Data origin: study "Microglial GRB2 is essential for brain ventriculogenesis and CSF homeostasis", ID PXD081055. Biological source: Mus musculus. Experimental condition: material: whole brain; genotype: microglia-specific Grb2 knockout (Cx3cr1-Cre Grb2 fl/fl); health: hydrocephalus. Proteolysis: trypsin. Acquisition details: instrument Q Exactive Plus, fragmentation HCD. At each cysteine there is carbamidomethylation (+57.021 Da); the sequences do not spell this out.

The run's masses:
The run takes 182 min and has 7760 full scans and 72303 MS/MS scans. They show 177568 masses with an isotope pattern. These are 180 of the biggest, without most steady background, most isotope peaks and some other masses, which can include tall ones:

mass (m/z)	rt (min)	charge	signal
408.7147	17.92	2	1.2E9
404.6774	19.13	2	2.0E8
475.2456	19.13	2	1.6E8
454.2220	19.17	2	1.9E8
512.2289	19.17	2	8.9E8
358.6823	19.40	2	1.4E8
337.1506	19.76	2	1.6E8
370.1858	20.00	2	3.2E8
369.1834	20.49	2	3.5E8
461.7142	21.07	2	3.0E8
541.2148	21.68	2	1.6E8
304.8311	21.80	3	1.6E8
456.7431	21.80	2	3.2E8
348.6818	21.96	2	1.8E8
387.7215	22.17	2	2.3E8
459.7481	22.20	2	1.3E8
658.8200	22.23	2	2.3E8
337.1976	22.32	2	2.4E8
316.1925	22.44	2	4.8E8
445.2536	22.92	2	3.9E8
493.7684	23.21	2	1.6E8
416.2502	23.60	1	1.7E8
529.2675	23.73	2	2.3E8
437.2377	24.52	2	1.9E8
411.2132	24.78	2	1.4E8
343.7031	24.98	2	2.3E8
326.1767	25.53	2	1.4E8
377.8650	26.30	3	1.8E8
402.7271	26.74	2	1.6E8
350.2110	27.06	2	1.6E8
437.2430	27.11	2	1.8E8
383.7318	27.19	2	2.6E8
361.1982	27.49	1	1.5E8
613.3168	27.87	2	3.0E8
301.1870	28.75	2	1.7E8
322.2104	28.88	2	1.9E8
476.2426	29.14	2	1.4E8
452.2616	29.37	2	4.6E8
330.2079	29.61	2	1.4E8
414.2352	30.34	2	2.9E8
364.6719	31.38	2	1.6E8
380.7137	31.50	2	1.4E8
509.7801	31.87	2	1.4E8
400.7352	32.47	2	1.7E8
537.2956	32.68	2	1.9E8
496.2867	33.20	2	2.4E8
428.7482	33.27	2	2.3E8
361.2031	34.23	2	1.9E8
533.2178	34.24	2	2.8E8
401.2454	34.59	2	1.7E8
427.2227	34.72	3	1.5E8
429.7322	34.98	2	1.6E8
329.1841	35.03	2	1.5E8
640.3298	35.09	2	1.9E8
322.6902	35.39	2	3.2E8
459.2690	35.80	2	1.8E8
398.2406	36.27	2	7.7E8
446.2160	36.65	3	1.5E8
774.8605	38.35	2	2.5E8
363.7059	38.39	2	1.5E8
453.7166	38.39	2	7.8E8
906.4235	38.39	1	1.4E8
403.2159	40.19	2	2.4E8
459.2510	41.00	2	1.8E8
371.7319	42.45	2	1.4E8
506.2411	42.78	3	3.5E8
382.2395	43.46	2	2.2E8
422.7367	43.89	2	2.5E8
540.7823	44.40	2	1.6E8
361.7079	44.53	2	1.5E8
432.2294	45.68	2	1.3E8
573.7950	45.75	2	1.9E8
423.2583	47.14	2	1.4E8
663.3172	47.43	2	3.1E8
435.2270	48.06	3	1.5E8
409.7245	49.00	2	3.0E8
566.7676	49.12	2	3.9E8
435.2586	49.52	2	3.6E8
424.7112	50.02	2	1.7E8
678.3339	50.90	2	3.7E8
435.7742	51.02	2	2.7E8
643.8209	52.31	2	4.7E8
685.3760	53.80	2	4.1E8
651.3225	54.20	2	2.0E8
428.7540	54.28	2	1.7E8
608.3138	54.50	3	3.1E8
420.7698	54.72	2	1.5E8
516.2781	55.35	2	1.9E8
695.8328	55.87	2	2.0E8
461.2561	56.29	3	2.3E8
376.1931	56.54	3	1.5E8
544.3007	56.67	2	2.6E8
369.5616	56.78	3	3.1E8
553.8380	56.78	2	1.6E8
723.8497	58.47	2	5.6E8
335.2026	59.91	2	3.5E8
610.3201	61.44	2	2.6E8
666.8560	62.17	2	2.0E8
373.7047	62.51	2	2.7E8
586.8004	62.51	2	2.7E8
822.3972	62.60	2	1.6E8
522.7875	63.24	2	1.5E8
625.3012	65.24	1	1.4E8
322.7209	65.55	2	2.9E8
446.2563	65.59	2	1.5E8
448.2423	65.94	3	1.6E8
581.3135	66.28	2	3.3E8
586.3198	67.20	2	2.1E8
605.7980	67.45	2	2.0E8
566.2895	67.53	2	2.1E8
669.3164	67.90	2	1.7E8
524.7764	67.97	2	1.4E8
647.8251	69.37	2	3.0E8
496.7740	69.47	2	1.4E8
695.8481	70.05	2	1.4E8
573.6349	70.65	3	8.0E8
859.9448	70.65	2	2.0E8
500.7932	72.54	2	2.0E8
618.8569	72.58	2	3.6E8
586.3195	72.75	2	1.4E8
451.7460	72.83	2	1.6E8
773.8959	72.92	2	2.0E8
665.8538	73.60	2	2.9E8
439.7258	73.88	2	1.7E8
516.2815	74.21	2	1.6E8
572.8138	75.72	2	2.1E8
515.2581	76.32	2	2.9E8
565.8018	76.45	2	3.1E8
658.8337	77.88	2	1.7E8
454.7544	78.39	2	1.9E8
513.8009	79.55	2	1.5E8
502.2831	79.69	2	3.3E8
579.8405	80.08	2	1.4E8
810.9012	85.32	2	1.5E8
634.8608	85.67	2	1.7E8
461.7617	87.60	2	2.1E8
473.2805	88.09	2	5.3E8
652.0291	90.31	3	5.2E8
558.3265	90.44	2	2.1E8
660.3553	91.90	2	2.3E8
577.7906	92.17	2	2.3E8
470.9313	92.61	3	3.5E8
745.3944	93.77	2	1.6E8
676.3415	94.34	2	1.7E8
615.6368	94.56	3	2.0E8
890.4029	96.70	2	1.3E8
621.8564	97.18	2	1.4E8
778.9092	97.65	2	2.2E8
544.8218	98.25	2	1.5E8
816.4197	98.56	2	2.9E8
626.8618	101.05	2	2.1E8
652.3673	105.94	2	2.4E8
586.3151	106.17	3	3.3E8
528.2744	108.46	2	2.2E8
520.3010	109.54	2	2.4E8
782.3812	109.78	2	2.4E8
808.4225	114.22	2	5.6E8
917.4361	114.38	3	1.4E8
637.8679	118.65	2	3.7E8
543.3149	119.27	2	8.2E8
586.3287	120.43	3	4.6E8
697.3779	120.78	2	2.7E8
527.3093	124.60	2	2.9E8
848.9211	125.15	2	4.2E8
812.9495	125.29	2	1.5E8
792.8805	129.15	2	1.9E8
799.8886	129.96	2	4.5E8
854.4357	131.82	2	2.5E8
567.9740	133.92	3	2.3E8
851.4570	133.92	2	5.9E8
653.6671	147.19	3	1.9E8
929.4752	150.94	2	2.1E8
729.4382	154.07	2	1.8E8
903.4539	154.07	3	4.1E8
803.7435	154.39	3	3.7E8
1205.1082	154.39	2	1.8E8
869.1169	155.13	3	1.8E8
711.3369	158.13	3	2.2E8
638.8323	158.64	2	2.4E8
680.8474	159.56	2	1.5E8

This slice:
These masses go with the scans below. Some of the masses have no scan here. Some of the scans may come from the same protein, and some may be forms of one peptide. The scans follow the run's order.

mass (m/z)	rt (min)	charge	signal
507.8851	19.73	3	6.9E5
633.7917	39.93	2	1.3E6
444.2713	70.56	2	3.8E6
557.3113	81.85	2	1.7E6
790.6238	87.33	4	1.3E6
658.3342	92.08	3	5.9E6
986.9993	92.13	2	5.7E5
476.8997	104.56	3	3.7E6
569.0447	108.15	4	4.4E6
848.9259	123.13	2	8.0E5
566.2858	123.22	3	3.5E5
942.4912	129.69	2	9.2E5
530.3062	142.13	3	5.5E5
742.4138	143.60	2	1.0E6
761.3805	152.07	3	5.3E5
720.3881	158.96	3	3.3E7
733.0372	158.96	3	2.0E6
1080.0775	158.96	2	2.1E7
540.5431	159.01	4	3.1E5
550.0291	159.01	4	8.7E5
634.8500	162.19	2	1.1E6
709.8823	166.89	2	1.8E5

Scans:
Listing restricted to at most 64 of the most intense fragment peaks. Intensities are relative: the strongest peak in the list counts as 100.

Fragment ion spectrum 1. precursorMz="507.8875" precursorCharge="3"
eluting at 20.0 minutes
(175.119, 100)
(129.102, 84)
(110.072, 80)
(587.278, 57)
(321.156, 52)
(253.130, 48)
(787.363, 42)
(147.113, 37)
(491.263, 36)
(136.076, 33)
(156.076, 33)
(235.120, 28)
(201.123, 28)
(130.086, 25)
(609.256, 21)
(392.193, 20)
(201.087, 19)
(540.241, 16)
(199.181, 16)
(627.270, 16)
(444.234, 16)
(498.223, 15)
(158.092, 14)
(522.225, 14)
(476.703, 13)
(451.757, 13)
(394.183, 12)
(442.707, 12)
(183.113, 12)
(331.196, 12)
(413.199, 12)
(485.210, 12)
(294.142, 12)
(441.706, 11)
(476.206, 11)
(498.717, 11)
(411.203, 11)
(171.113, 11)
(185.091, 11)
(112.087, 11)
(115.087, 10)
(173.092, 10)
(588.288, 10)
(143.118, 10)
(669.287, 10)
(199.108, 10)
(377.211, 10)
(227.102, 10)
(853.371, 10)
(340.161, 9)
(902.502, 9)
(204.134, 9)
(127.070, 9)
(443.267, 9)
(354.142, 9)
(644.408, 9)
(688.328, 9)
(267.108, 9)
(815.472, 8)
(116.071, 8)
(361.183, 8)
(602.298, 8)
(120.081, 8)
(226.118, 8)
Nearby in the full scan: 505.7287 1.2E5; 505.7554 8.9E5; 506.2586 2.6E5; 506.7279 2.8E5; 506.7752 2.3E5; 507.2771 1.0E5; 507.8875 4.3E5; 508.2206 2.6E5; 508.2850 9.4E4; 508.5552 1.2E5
Ion assignments: 156.076 y1 +H; 253.130 y2 +P; 127.070 y2^2; 340.161 y3 +S; 411.203 y4 +A; 669.287 y6 +EE; 540.241 b5; 627.270 b6 +S; 853.371 b8 +PE; 235.120 y2-H2O; 522.225 b5-H2O; 609.256 b6-H2O; 354.142 internal-SEH; 110.072 immonium H
Assignment: VSEHSSPEEEASPH
Probability correct: 99%

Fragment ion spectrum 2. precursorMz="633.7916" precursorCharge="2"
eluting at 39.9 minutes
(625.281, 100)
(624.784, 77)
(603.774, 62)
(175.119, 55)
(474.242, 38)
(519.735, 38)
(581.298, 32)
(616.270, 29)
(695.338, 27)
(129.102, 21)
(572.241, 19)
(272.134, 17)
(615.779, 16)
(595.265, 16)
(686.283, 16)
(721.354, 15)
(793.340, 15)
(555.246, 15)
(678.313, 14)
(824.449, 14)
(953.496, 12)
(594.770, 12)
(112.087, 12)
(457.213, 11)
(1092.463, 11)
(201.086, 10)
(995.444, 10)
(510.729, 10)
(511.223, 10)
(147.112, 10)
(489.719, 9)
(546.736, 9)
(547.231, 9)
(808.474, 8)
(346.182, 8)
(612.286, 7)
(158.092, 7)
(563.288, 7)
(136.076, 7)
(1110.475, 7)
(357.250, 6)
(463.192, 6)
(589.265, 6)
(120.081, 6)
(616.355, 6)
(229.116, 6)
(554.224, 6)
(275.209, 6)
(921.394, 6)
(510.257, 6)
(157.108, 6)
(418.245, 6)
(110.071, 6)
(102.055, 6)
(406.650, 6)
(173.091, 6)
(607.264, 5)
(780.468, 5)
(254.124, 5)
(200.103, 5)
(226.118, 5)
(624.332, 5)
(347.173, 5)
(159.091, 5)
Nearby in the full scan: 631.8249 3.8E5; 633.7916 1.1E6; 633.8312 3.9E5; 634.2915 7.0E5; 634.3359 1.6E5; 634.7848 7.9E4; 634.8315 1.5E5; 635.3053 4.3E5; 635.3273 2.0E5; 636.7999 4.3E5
Ion assignments: no ion series assigned
Assignment: not identified

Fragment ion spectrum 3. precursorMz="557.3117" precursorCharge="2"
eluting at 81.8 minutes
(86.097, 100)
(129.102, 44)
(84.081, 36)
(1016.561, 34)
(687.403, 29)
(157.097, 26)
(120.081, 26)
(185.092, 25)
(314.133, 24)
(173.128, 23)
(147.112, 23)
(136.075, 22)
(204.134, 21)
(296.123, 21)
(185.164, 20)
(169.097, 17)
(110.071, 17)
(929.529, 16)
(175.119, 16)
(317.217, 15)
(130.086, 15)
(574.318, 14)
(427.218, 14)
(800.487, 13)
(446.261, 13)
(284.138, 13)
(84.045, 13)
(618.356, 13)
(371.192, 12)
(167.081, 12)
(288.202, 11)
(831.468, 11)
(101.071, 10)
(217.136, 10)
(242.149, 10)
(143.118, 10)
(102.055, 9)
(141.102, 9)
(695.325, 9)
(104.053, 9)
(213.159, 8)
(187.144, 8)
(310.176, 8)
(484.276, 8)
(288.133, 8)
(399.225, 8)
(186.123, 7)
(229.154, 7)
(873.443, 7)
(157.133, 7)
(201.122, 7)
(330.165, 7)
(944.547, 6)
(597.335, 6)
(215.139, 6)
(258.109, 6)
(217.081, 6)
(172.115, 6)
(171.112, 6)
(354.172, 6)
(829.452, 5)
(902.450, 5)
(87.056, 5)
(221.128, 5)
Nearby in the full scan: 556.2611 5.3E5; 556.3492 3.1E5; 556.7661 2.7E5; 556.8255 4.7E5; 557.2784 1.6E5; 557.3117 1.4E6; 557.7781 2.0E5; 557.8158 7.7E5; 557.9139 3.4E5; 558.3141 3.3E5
Ion assignments: 147.112 y1 +K; 204.134 y2 +G; 317.217 y3 +L; 446.261 y4 +E; 574.318 y5 +Q; 687.403 y6 +L; 800.487 y7 +I; 929.529 y8 +E; 1016.561 y9 +S; 185.092 b2 +PS; 314.133 b3 +E; 427.218 b4 +I; 129.102 y1-H2O; 130.086 y1-NH3; 186.123 y2-H2O; 167.081 b2-H2O; 296.123 b3-H2O; 157.097 a2; 399.225 a4; 143.118 internal-LG-CO; 171.112 internal-LG; 217.081 internal-SE; 242.149 internal-LQ; 258.109 internal-QE; 330.165 internal-SEI; 371.192 internal-LQE; 484.276 internal-EILQ; 84.045 immonium E-H2O; 84.081 immonium K-NH3; 86.097 immonium L/I; 101.071 immonium Q; 102.055 immonium E
Assignment: PSEILQELGK
Probability correct: 99%

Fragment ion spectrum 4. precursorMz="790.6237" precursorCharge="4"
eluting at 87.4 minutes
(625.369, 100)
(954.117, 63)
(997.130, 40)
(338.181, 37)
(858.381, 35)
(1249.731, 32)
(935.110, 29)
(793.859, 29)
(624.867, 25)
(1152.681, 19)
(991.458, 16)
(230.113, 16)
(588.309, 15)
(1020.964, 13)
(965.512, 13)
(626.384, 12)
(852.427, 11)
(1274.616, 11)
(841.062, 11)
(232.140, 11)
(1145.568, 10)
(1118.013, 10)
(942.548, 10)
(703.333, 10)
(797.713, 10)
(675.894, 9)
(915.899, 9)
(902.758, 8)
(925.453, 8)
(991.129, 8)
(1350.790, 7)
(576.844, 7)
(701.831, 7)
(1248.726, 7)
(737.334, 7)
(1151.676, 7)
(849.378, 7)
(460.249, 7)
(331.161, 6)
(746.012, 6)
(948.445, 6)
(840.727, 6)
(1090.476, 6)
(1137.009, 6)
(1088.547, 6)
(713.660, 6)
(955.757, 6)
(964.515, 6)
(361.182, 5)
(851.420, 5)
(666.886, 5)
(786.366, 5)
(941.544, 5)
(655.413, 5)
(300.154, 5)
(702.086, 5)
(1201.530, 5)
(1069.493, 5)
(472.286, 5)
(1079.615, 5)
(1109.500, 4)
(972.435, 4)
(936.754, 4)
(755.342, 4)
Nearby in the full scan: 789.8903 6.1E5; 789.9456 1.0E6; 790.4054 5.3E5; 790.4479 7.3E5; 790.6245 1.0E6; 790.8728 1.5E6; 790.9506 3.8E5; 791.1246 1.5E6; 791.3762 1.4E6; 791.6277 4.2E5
Ion assignments: 232.140 y2 +GR; 361.182 y3 +E; 460.249 y4 +V; 588.309 y5 +Q; 703.333 y6 +D; 1090.476 y10; 793.859 y14^2; 858.381 y15^2 +E; 915.899 y16^2 +D; 972.435 y17^2 +L; 1020.964 y18^2 +P; 1069.493 y19^2 +P; 1118.013 y20^2 +P; 797.713 y21^3 +R; 840.727 y22^3 +E; 902.758 y23^3 +W; 935.110 y24^3 +P; 954.117 y25^3 +G; 997.130 y26^3 +E; 300.154 b3 +GLE; 925.453 b8; 849.378 y15-H2O^2; 1109.500 y20-NH3^2; 786.366 p-NH3^4; 841.062 y22^3 M+1
Assignment: GLEGPWERPPPLDEPQRDGNSEDQVEGR
Probability correct: 99%

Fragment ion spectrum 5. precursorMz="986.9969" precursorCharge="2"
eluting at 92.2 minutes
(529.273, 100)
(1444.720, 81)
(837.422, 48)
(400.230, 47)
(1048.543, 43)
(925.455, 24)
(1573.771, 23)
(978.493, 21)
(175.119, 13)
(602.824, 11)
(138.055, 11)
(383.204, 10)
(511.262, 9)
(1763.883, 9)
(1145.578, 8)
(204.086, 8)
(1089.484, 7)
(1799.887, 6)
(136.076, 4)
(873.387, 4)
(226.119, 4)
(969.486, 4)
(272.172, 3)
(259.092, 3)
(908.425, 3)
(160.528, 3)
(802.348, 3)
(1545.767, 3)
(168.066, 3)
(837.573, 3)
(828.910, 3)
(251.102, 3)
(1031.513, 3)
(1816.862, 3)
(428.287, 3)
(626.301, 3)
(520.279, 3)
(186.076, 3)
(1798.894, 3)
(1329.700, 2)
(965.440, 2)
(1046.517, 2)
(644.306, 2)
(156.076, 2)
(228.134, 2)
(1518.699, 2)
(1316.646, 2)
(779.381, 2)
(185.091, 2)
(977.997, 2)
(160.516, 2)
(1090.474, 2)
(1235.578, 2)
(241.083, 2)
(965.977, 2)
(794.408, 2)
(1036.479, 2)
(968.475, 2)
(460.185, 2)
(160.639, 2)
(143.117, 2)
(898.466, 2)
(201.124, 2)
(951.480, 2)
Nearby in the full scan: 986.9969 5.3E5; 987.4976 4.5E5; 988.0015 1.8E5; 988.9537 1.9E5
Ion assignments: 175.119 y1 +R; 400.230 y3 +PQ; 529.273 y4 +E; 644.306 y5 +D; 951.480 y8 +PPL; 1048.543 y9 +P; 602.824 y10^2 +R; 837.422 y14^2; 925.455 b8; 1329.700 b12; 1444.720 b13 +D; 1573.771 b14 +E; 1798.894 b16 +PQ; 383.204 y3-NH3; 511.262 y4-H2O; 626.301 y5-H2O; 1031.513 y9-NH3; 1316.646 y11-NH3; 828.910 y14-NH3^2; 908.425 b8-NH3; 143.117 a2; 1545.767 a14; 977.997 p-H2O^2; 978.493 p-NH3^2; 226.119 internal-PQ; 520.279 internal-PPPLD
Assignment: GLEGPWERPPPLDEPQR
Probability correct: 99%

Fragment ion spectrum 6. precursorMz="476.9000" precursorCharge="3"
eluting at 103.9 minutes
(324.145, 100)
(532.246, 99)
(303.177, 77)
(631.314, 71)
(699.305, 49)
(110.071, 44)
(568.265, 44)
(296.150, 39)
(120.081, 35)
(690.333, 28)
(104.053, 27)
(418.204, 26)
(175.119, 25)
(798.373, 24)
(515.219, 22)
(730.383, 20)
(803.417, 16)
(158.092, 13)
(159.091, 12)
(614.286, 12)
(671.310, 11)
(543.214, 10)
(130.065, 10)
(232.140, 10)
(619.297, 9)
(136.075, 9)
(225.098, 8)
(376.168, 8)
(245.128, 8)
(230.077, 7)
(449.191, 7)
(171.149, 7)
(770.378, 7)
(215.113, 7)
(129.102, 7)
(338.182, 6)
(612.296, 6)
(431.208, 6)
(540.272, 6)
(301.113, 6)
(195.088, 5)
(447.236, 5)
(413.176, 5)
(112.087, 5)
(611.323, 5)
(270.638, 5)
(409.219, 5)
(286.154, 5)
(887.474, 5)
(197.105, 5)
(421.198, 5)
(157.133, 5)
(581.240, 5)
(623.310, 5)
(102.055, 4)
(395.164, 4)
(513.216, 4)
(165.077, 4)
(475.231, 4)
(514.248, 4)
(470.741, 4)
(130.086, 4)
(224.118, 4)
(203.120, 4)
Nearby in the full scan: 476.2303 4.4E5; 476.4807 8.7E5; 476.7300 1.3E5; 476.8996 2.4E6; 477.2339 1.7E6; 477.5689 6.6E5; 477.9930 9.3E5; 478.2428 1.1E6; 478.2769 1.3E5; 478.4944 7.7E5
Ion assignments: 175.119 y1 +R; 232.140 y2 +G; 303.177 y3 +A; 418.204 y4 +D; 532.246 y5 +N; 631.314 y6 +V; 730.383 y7 +V; 324.145 b2 +HW; 421.198 b3 +P; 568.265 b4 +F; 699.305 b5 +M; 798.373 b6 +V; 158.092 y1-NH3; 215.113 y2-NH3; 286.154 y3-NH3; 515.219 y5-NH3; 614.286 y6-NH3; 296.150 a2; 540.272 a4; 671.310 a5; 770.378 a6; 230.077 internal-ND; 245.128 internal-PF; 301.113 internal-NDA; 376.168 internal-PFM; 431.208 internal-WPF; 104.053 immonium M; 110.071 immonium H; 112.087 immonium R-NH3; 120.081 immonium F; 159.091 immonium W
Assignment: HWPFMVVNDAGR
Probability correct: 99%

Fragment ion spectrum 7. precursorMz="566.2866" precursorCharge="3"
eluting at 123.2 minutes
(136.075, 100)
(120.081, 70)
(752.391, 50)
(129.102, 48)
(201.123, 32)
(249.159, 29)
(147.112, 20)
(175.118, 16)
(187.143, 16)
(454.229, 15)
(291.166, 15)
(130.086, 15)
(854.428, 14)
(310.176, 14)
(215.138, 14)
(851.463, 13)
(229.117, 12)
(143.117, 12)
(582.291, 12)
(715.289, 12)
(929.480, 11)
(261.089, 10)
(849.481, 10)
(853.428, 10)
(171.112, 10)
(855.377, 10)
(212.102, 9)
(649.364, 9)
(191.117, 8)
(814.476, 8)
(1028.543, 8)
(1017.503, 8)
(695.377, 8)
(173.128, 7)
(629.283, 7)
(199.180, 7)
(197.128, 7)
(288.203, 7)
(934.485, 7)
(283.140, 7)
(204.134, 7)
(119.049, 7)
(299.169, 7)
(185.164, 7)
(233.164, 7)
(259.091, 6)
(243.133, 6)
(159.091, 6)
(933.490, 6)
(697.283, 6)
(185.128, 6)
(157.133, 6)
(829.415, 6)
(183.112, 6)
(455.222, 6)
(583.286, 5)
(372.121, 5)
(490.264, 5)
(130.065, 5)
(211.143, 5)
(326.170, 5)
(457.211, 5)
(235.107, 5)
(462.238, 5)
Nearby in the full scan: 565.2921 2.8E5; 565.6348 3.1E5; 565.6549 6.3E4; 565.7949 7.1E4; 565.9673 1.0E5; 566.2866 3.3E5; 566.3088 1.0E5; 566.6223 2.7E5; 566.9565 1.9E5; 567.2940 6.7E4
Ion assignments: 147.112 y1 +K; 204.134 y2 +G; 291.166 y3 +S; 454.229 y4 +Y; 582.291 y5 +Q; 695.377 y6 +L; 752.391 y7 +G; 851.463 y8 +V; 259.091 b2 +EE; 129.102 y1-H2O; 130.086 y1-NH3; 283.140 y5-NH3^2; 372.121 b3-H2O; 715.289 b6-H2O; 299.169 internal-GLQ; 462.238 internal-GLQY; 136.075 immonium Y
Assignment: EEMELTLVGLQYSGK
Probability correct: 99%

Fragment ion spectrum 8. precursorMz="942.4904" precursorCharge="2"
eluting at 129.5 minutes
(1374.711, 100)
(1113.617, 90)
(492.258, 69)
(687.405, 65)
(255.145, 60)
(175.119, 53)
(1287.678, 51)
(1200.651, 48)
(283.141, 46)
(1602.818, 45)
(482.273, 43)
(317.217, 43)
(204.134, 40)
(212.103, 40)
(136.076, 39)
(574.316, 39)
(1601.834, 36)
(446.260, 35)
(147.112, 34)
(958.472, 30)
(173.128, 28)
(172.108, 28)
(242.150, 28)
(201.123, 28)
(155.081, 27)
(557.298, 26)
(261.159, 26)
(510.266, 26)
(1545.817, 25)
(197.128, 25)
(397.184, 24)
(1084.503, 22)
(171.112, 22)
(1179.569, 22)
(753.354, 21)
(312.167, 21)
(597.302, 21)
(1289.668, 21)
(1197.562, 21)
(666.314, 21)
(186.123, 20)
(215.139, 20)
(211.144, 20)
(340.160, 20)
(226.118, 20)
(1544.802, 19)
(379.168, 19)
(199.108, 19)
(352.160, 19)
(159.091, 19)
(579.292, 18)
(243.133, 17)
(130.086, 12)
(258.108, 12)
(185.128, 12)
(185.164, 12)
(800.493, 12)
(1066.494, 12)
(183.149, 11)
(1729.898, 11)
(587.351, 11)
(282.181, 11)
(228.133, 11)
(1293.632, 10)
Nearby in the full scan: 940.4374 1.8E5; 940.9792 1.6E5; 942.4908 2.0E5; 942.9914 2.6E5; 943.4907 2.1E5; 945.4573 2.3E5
Compared with scan 3, this peptide measures about 770.36 Da heavier. The peaks in common include scan 3's y1, y2, y3, y4, y5, y6 and y7. Moved by the same mass: scan 3's b3 to 1084.503 (b13 here), b4 to 1197.562 (b14 here).
Ion assignments: 147.112 y1 +K; 204.134 y2 +G; 317.217 y3 +L; 446.260 y4 +E; 574.316 y5 +Q; 687.405 y6 +L; 800.493 y7 +I; 1113.617 y10 +PSE; 1200.651 y11 +S; 1287.678 y12 +S; 1374.711 y13 +S; 1544.802 y15 +GL; 1601.834 y16 +G; 1729.898 y18 +GA; 155.081 b2 +GP; 212.103 b3 +G; 283.141 b4 +A; 340.160 b5 +G; 397.184 b6 +G; 510.266 b7 +L; 597.302 b8 +S; 1084.503 b13; 1197.562 b14 +I; 130.086 y1-NH3; 186.123 y2-H2O; 557.298 y5-NH3; 379.168 b6-H2O; 492.258 b7-H2O; 579.292 b8-H2O; 666.314 b9-H2O; 753.354 b10-H2O; 1066.494 b13-H2O; 1179.569 b14-H2O; 255.145 a4; 312.167 a5; 482.273 a7; 171.112 internal-GL; 173.128 internal-LS-CO; 201.123 internal-LS; 215.139 internal-EI-CO; 226.118 internal-PGA; 228.133 internal-GGL; 242.150 internal-LQ; 243.133 internal-EI; 258.108 internal-QE; 1545.817 y15 M+1
Assignment: GPGAGGLSSSPSEILQELGK
Probability correct: 99%

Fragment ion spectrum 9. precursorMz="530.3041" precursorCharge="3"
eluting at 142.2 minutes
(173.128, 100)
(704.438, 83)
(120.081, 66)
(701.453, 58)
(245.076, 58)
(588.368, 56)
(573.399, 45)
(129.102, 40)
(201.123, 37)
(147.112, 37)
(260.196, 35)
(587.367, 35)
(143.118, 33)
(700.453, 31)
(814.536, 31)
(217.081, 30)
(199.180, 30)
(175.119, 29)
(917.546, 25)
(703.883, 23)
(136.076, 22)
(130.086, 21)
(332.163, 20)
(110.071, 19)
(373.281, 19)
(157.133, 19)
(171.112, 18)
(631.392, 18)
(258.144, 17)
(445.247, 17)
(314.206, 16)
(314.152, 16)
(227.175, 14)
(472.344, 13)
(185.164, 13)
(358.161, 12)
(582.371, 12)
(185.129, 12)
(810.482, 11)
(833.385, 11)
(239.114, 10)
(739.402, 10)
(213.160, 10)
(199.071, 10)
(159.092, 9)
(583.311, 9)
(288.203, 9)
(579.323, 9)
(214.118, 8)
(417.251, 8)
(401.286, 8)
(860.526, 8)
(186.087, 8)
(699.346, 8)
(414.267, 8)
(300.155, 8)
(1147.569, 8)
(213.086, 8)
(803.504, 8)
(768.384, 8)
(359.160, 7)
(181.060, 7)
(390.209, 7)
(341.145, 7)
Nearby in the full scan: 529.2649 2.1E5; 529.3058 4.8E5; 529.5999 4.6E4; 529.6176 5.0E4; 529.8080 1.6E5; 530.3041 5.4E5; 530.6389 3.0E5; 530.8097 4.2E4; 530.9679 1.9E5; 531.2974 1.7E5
Ion assignments: 147.112 y1 +K; 260.196 y2 +I; 373.281 y3 +L; 472.344 y4 +V; 573.399 y5 +T; 704.438 y6 +M; 803.504 y7 +V; 860.526 y8 +G; 917.546 y9 +G; 201.123 b2 +SL; 258.144 b3 +G; 129.102 y1-H2O; 130.086 y1-NH3; 583.311 b6-H2O; 768.384 b9-H2O; 173.128 a2; 186.087 internal-AGG; 214.118 internal-GGV; 300.155 internal-GIE; 314.152 internal-VMT-H2O; 314.206 internal-TVL; 332.163 internal-VMT; 445.247 internal-MTVL
Assignment: SLGIETAGGVMTVLIK
Probability correct: 75%
Also possible: SLGLETAGGVMTVLIK [25%]

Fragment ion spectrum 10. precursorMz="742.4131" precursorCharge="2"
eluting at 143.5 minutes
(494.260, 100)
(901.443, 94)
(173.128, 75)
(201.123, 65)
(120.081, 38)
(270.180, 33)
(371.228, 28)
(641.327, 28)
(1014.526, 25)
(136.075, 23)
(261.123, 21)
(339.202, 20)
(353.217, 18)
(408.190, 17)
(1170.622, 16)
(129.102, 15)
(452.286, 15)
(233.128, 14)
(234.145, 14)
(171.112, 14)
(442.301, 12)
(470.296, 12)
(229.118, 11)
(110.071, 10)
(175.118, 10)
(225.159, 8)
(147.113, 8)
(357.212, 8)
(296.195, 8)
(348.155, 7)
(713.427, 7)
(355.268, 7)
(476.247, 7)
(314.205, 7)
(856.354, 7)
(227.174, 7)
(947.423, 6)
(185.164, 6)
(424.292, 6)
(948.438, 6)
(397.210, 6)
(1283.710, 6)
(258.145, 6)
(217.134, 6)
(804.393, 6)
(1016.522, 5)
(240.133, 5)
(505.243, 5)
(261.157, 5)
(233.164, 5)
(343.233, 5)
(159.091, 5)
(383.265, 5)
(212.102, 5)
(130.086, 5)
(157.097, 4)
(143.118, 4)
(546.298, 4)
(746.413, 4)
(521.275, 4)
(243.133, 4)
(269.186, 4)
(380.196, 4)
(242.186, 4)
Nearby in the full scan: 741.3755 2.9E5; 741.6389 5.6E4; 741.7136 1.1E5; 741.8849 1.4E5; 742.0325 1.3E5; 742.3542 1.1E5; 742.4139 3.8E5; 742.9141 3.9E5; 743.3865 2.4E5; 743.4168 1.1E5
Ion assignments: 147.113 y1 +K; 234.145 y2 +S; 397.210 y3 +Y; 494.260 y4 +P; 641.327 y5 +F; 804.393 y6 +Y; 901.443 y7 +P; 1014.526 y8 +I; 1170.622 y10 +GV; 1283.710 y11 +I; 201.123 b2 +SI; 314.205 b3 +I; 371.228 b4 +G; 470.296 b5 +V; 129.102 y1-H2O; 130.086 y1-NH3; 476.247 y4-H2O; 296.195 b3-H2O; 353.217 b4-H2O; 452.286 b5-H2O; 173.128 a2; 343.233 a4; 442.301 a5; 143.118 internal-IG-CO; 157.097 internal-GV; 171.112 internal-IG; 227.174 internal-II; 233.128 internal-PY-CO; 261.123 internal-PY; 270.180 internal-IGV; 348.155 internal-PYS; 383.265 internal-IIGV; 408.190 internal-PYF; 505.243 internal-PYFP; 521.275 internal-IPYF; 120.081 immonium F; 136.075 immonium Y
Assignment: SIIGVIPYFPYSK
Probability correct: 99%

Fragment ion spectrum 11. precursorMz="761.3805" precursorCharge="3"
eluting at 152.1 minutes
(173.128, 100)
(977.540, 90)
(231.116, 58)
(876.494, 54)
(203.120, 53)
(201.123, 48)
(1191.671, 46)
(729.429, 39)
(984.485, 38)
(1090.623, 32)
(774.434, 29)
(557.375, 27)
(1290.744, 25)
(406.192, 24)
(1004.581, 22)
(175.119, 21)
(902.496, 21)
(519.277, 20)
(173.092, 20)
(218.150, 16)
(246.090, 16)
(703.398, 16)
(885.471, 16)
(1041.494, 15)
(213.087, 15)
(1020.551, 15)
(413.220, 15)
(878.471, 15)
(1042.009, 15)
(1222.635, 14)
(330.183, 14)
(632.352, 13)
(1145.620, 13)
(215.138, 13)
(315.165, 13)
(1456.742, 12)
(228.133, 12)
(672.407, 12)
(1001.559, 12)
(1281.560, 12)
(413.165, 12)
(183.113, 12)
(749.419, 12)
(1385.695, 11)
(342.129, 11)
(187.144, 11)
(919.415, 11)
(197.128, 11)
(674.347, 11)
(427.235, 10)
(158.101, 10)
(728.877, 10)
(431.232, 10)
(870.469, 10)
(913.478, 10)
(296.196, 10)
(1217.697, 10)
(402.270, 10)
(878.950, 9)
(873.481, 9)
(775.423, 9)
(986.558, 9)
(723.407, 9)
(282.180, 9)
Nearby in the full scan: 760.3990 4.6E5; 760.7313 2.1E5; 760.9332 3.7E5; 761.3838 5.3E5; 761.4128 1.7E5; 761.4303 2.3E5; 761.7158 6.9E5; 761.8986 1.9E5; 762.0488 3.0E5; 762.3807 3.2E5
Ion assignments: no ion series assigned
Assignment: unknown

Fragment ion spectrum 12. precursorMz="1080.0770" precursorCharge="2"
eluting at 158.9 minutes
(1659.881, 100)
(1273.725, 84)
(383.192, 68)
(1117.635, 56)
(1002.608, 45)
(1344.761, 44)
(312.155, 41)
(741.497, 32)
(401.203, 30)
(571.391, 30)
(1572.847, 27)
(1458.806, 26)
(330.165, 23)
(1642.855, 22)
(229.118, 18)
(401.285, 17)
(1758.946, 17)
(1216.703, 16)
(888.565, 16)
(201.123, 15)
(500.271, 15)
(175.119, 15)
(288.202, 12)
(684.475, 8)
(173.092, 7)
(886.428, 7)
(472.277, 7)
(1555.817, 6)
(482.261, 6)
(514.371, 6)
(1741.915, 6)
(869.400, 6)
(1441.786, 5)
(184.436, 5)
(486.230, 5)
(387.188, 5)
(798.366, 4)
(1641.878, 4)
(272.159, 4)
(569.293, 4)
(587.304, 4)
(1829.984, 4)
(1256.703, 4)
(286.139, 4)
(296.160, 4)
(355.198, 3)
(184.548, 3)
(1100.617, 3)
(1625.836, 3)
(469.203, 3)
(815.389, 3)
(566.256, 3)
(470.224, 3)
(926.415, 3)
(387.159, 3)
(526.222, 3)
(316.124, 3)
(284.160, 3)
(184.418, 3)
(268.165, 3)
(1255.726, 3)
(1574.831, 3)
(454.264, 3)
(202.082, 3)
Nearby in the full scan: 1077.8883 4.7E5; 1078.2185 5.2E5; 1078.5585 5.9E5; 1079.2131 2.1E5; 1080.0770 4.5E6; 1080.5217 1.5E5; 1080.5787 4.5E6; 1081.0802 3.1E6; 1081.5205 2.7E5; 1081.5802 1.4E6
Ion assignments: 175.119 y1 +R; 288.202 y2 +L; 401.285 y3 +L; 514.371 y4 +L; 571.391 y5 +G; 684.475 y6 +L; 741.497 y7 +G; 888.565 y8 +F; 1002.608 y9 +N; 1117.635 y10 +D; 1216.703 y11 +V; 1273.725 y12 +G; 1344.761 y13 +A; 1458.806 y14 +N; 1572.847 y15 +N; 1659.881 y16 +S; 1758.946 y17 +V; 1829.984 y18 +A; 229.118 b2 +DL; 330.165 b3 +T; 401.203 b4 +A; 500.271 b5 +V; 587.304 b6 +S; 815.389 b8 +NN; 886.428 b9 +A; 1100.617 y10-NH3; 1256.703 y12-NH3; 1441.786 y14-NH3; 1555.817 y15-NH3; 1641.878 y16-H2O; 1642.855 y16-NH3; 1741.915 y17-NH3; 312.155 b3-H2O; 383.192 b4-H2O; 482.261 b5-H2O; 569.293 b6-H2O; 798.366 b8-NH3; 869.400 b9-NH3; 926.415 b10-NH3; 201.123 a2; 472.277 a5; 173.092 internal-TA; 202.082 internal-SN; 272.159 internal-TAV; 316.124 internal-SNN; 387.159 internal-SNNA
Assignment: DLTAVSNNAGVDNFGLGLLLR
Probability correct: 99%

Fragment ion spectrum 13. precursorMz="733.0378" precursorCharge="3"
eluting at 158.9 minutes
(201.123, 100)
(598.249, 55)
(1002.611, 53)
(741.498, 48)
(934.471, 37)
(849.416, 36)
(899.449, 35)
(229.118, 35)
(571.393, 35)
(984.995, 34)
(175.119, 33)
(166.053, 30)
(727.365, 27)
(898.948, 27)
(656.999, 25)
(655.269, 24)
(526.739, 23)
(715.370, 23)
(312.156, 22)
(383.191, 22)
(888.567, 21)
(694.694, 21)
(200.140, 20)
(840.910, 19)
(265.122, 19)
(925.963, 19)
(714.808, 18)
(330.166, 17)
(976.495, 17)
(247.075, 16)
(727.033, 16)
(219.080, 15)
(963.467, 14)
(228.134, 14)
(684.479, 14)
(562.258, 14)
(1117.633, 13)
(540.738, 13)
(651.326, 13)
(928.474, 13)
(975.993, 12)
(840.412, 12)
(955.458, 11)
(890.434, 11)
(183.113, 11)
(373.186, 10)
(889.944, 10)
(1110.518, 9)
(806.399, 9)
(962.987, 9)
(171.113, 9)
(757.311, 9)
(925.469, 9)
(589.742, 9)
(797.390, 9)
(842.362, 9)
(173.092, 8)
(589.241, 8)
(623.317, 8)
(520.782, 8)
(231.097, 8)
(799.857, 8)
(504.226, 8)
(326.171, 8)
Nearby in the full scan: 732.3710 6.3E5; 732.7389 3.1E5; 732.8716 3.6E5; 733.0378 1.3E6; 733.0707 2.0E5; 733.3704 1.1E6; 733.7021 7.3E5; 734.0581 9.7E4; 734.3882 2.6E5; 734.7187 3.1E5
Relative to scan 12, this peptide measures about 37.95 Da heavier. The peaks in common include that scan's b2, b3, y1, y5, y6, y7, y8 and y9.
Ion assignments: 175.119 y1 +R; 571.393 y5; 684.479 y6 +L; 741.498 y7 +G; 888.567 y8 +F; 1002.611 y9 +N; 849.416 y16^2; 898.948 y17^2 +V; 934.471 y18^2 +A; 623.317 y18^3; 984.995 y19^2 +T; 656.999 y19^3; 694.694 y20^3 +L; 229.118 b2 +DL; 330.166 b3 +T; 840.412 y16-H2O^2; 840.910 y16-NH3^2; 889.944 y17-H2O^2; 925.469 y18-H2O^2; 925.963 y18-NH3^2; 975.993 y19-H2O^2; 976.495 y19-NH3^2; 312.156 b3-H2O; 383.191 b4-H2O; 201.123 a2; 727.033 p-H2O^3; 727.365 p-NH3^3; 171.113 internal-AV; 173.092 internal-TA; 228.134 internal-AGV; 899.449 y17^2 M+1
Assignment: DLTAVSNNAGVDNFGLGLLLR + a potassium ion in place of a proton (+37.956 Da) (site open)
Probability correct: 90%

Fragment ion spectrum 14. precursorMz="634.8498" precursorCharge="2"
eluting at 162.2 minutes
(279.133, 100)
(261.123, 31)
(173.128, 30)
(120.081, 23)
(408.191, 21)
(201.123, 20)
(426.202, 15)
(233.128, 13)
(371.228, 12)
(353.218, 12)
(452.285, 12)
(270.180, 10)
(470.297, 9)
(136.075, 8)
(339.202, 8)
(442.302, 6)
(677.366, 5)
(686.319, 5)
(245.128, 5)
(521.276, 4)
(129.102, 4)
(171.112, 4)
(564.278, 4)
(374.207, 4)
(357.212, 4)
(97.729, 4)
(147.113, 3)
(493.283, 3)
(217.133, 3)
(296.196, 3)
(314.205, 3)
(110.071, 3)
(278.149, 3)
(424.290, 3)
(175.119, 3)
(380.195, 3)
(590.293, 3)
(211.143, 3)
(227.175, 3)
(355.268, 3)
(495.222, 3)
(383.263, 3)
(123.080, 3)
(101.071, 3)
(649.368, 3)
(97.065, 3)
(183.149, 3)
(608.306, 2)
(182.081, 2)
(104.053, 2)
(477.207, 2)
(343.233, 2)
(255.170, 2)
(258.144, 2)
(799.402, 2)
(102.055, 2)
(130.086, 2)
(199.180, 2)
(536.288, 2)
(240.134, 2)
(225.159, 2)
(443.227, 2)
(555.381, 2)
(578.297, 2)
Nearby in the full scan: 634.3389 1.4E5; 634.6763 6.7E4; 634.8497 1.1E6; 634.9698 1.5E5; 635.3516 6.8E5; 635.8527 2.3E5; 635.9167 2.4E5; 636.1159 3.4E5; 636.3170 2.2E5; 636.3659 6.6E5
Compared with scan 10, this peptide measures about 215.13 Da lighter. The peaks in common include scan 10's b2, b3, b4 and b5. Moved by the same mass: that scan's y3 to 182.081 (y1 here), y4 to 279.133 (y2 here), y5 to 426.202 (y3 here), y7 to 686.319 (y5 here), y8 to 799.402 (y6 here).
Ion assignments: 182.081 y1 +Y; 279.133 y2 +P; 426.202 y3 +F; 686.319 y5 +PY; 799.402 y6 +I; 201.123 b2 +SI; 314.205 b3 +I; 371.228 b4 +G; 470.297 b5 +V; 261.123 y2-H2O; 408.191 y3-H2O; 296.196 b3-H2O; 353.218 b4-H2O; 452.285 b5-H2O; 173.128 a2; 343.233 a4; 442.302 a5; 171.112 internal-IG; 183.149 internal-IP-CO; 199.180 internal-II-CO; 211.143 internal-IP; 217.133 internal-FP-CO; 227.175 internal-II; 245.128 internal-FP; 270.180 internal-IGV; 374.207 internal-IPY; 383.263 internal-IIGV; 521.276 internal-IPYF; 120.081 immonium F; 136.075 immonium Y
Assignment: SIIGVIPYFPY
Probability correct: 99%

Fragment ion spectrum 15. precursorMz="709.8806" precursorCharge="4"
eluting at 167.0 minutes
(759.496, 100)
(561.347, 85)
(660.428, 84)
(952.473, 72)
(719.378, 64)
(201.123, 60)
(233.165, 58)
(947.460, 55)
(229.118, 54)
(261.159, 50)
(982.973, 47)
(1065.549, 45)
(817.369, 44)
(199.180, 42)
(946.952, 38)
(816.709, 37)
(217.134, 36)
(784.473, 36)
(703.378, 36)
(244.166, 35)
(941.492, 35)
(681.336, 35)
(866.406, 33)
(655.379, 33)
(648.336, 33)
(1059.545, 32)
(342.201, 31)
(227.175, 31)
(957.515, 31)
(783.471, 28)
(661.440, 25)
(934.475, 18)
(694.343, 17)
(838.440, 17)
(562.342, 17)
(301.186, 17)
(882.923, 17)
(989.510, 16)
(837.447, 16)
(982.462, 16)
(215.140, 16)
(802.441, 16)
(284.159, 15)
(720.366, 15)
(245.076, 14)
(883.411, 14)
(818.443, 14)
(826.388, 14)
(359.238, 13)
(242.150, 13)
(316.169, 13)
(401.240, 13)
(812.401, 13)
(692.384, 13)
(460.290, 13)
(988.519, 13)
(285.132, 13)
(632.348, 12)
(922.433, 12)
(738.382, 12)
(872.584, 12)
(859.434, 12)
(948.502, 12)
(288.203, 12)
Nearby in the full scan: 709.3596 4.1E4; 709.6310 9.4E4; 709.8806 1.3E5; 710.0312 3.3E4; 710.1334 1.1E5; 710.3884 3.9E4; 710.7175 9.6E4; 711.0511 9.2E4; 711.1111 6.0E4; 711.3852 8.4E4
Ion assignments: 660.428 y6; 759.496 y7 +V; 872.584 y8 +I; 261.159 b2 +LF; 882.923 b15^2; 946.952 b17^2 +AG; 982.462 b18^2 +A; 859.434 b24^3; 233.165 a2; 242.150 internal-GAI; 401.240 internal-VTSL; 947.460 b17^2 M+1
Assignment: LFLNEDDKPHNPMVNAGAIVVTSLIK via the M+1 peak
Probability correct: 45%
Also possible: LFLNEDDKPHN(deam)PMVNAGAIVVTSLIK [20%]; LFLN(deam)EDDKPHNPMVNAGAIVVTSLIK [20%]

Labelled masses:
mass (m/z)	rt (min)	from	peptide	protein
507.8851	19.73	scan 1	VSEHSSPEEEASPH	Ppp1r1b
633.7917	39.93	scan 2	unlabelled	-
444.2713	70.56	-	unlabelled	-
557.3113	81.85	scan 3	PSEILQELGK	Gls
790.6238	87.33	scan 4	GLEGPWERPPPLDEPQRDGNSEDQVEGR	Ppp1r1b
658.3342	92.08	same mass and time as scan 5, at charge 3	GLEGPWERPPPLDEPQR	Ppp1r1b
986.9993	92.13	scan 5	GLEGPWERPPPLDEPQR	Ppp1r1b
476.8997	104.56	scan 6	HWPFMVVNDAGR	Hspa8
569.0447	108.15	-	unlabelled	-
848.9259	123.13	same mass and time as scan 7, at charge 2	EEMELTLVGLQYSGK	Arl8a (or a close relative)
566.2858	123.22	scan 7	EEMELTLVGLQYSGK	Arl8a (or a close relative)
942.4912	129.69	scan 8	GPGAGGLSSSPSEILQELGK	Gls
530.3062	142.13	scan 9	SLGIETAGGVMTVLIK (I or L uncertain)	Hspa8 (or a close relative)
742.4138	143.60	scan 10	SIIGVIPYFPYSK	Prpsap2
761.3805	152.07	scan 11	unlabelled	-
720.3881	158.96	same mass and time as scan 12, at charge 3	DLTAVSNNAGVDNFGLGLLLR	Oxct1
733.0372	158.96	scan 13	DLTAVSNNAGVDNFGLGLLLR + a potassium ion in place of a proton (+37.956 Da) (site open)	Oxct1
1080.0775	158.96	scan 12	DLTAVSNNAGVDNFGLGLLLR	Oxct1
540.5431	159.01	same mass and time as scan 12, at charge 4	DLTAVSNNAGVDNFGLGLLLR	Oxct1
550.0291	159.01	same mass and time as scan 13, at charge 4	DLTAVSNNAGVDNFGLGLLLR and a potassium ion in place of a proton (+37.956 Da), position not fixed by the fragments	Oxct1
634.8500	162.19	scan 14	SIIGVIPYFPY	Prpsap2
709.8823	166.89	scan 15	LFLNEDDKPHNPMVNAGAIVVTSLIK via the M+1 peak (only a guess)	Gls, if the peptide is right

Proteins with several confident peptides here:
- Scans 1, 4 and 5: 3 peptides of Protein phosphatase 1 regulatory subunit 1B (Ppp1r1b, Q60829). These scans cover residues 41-54 and 151-178 of its 194 residues.
- Scans 3 and 8: 2 peptides of Glutaminase kidney isoform, mitochondrial (Gls, D3Z7P3). These scans cover residues 66-85 of its 674 residues. Scan 15 may belong here too.
- Scans 6 and 9: 2 peptides of Heat shock cognate 71 kDa protein (Hspa8, P63017). These scans cover residues 89-100 and 400-415 of its 646 residues. 1 of the peptides could also come from a close relative.
- Scans 10 and 14: 2 peptides of Phosphoribosyl pyrophosphate synthase-associated protein 2 (Prpsap2, Q8R574). These scans cover residues 103-115 of its 369 residues.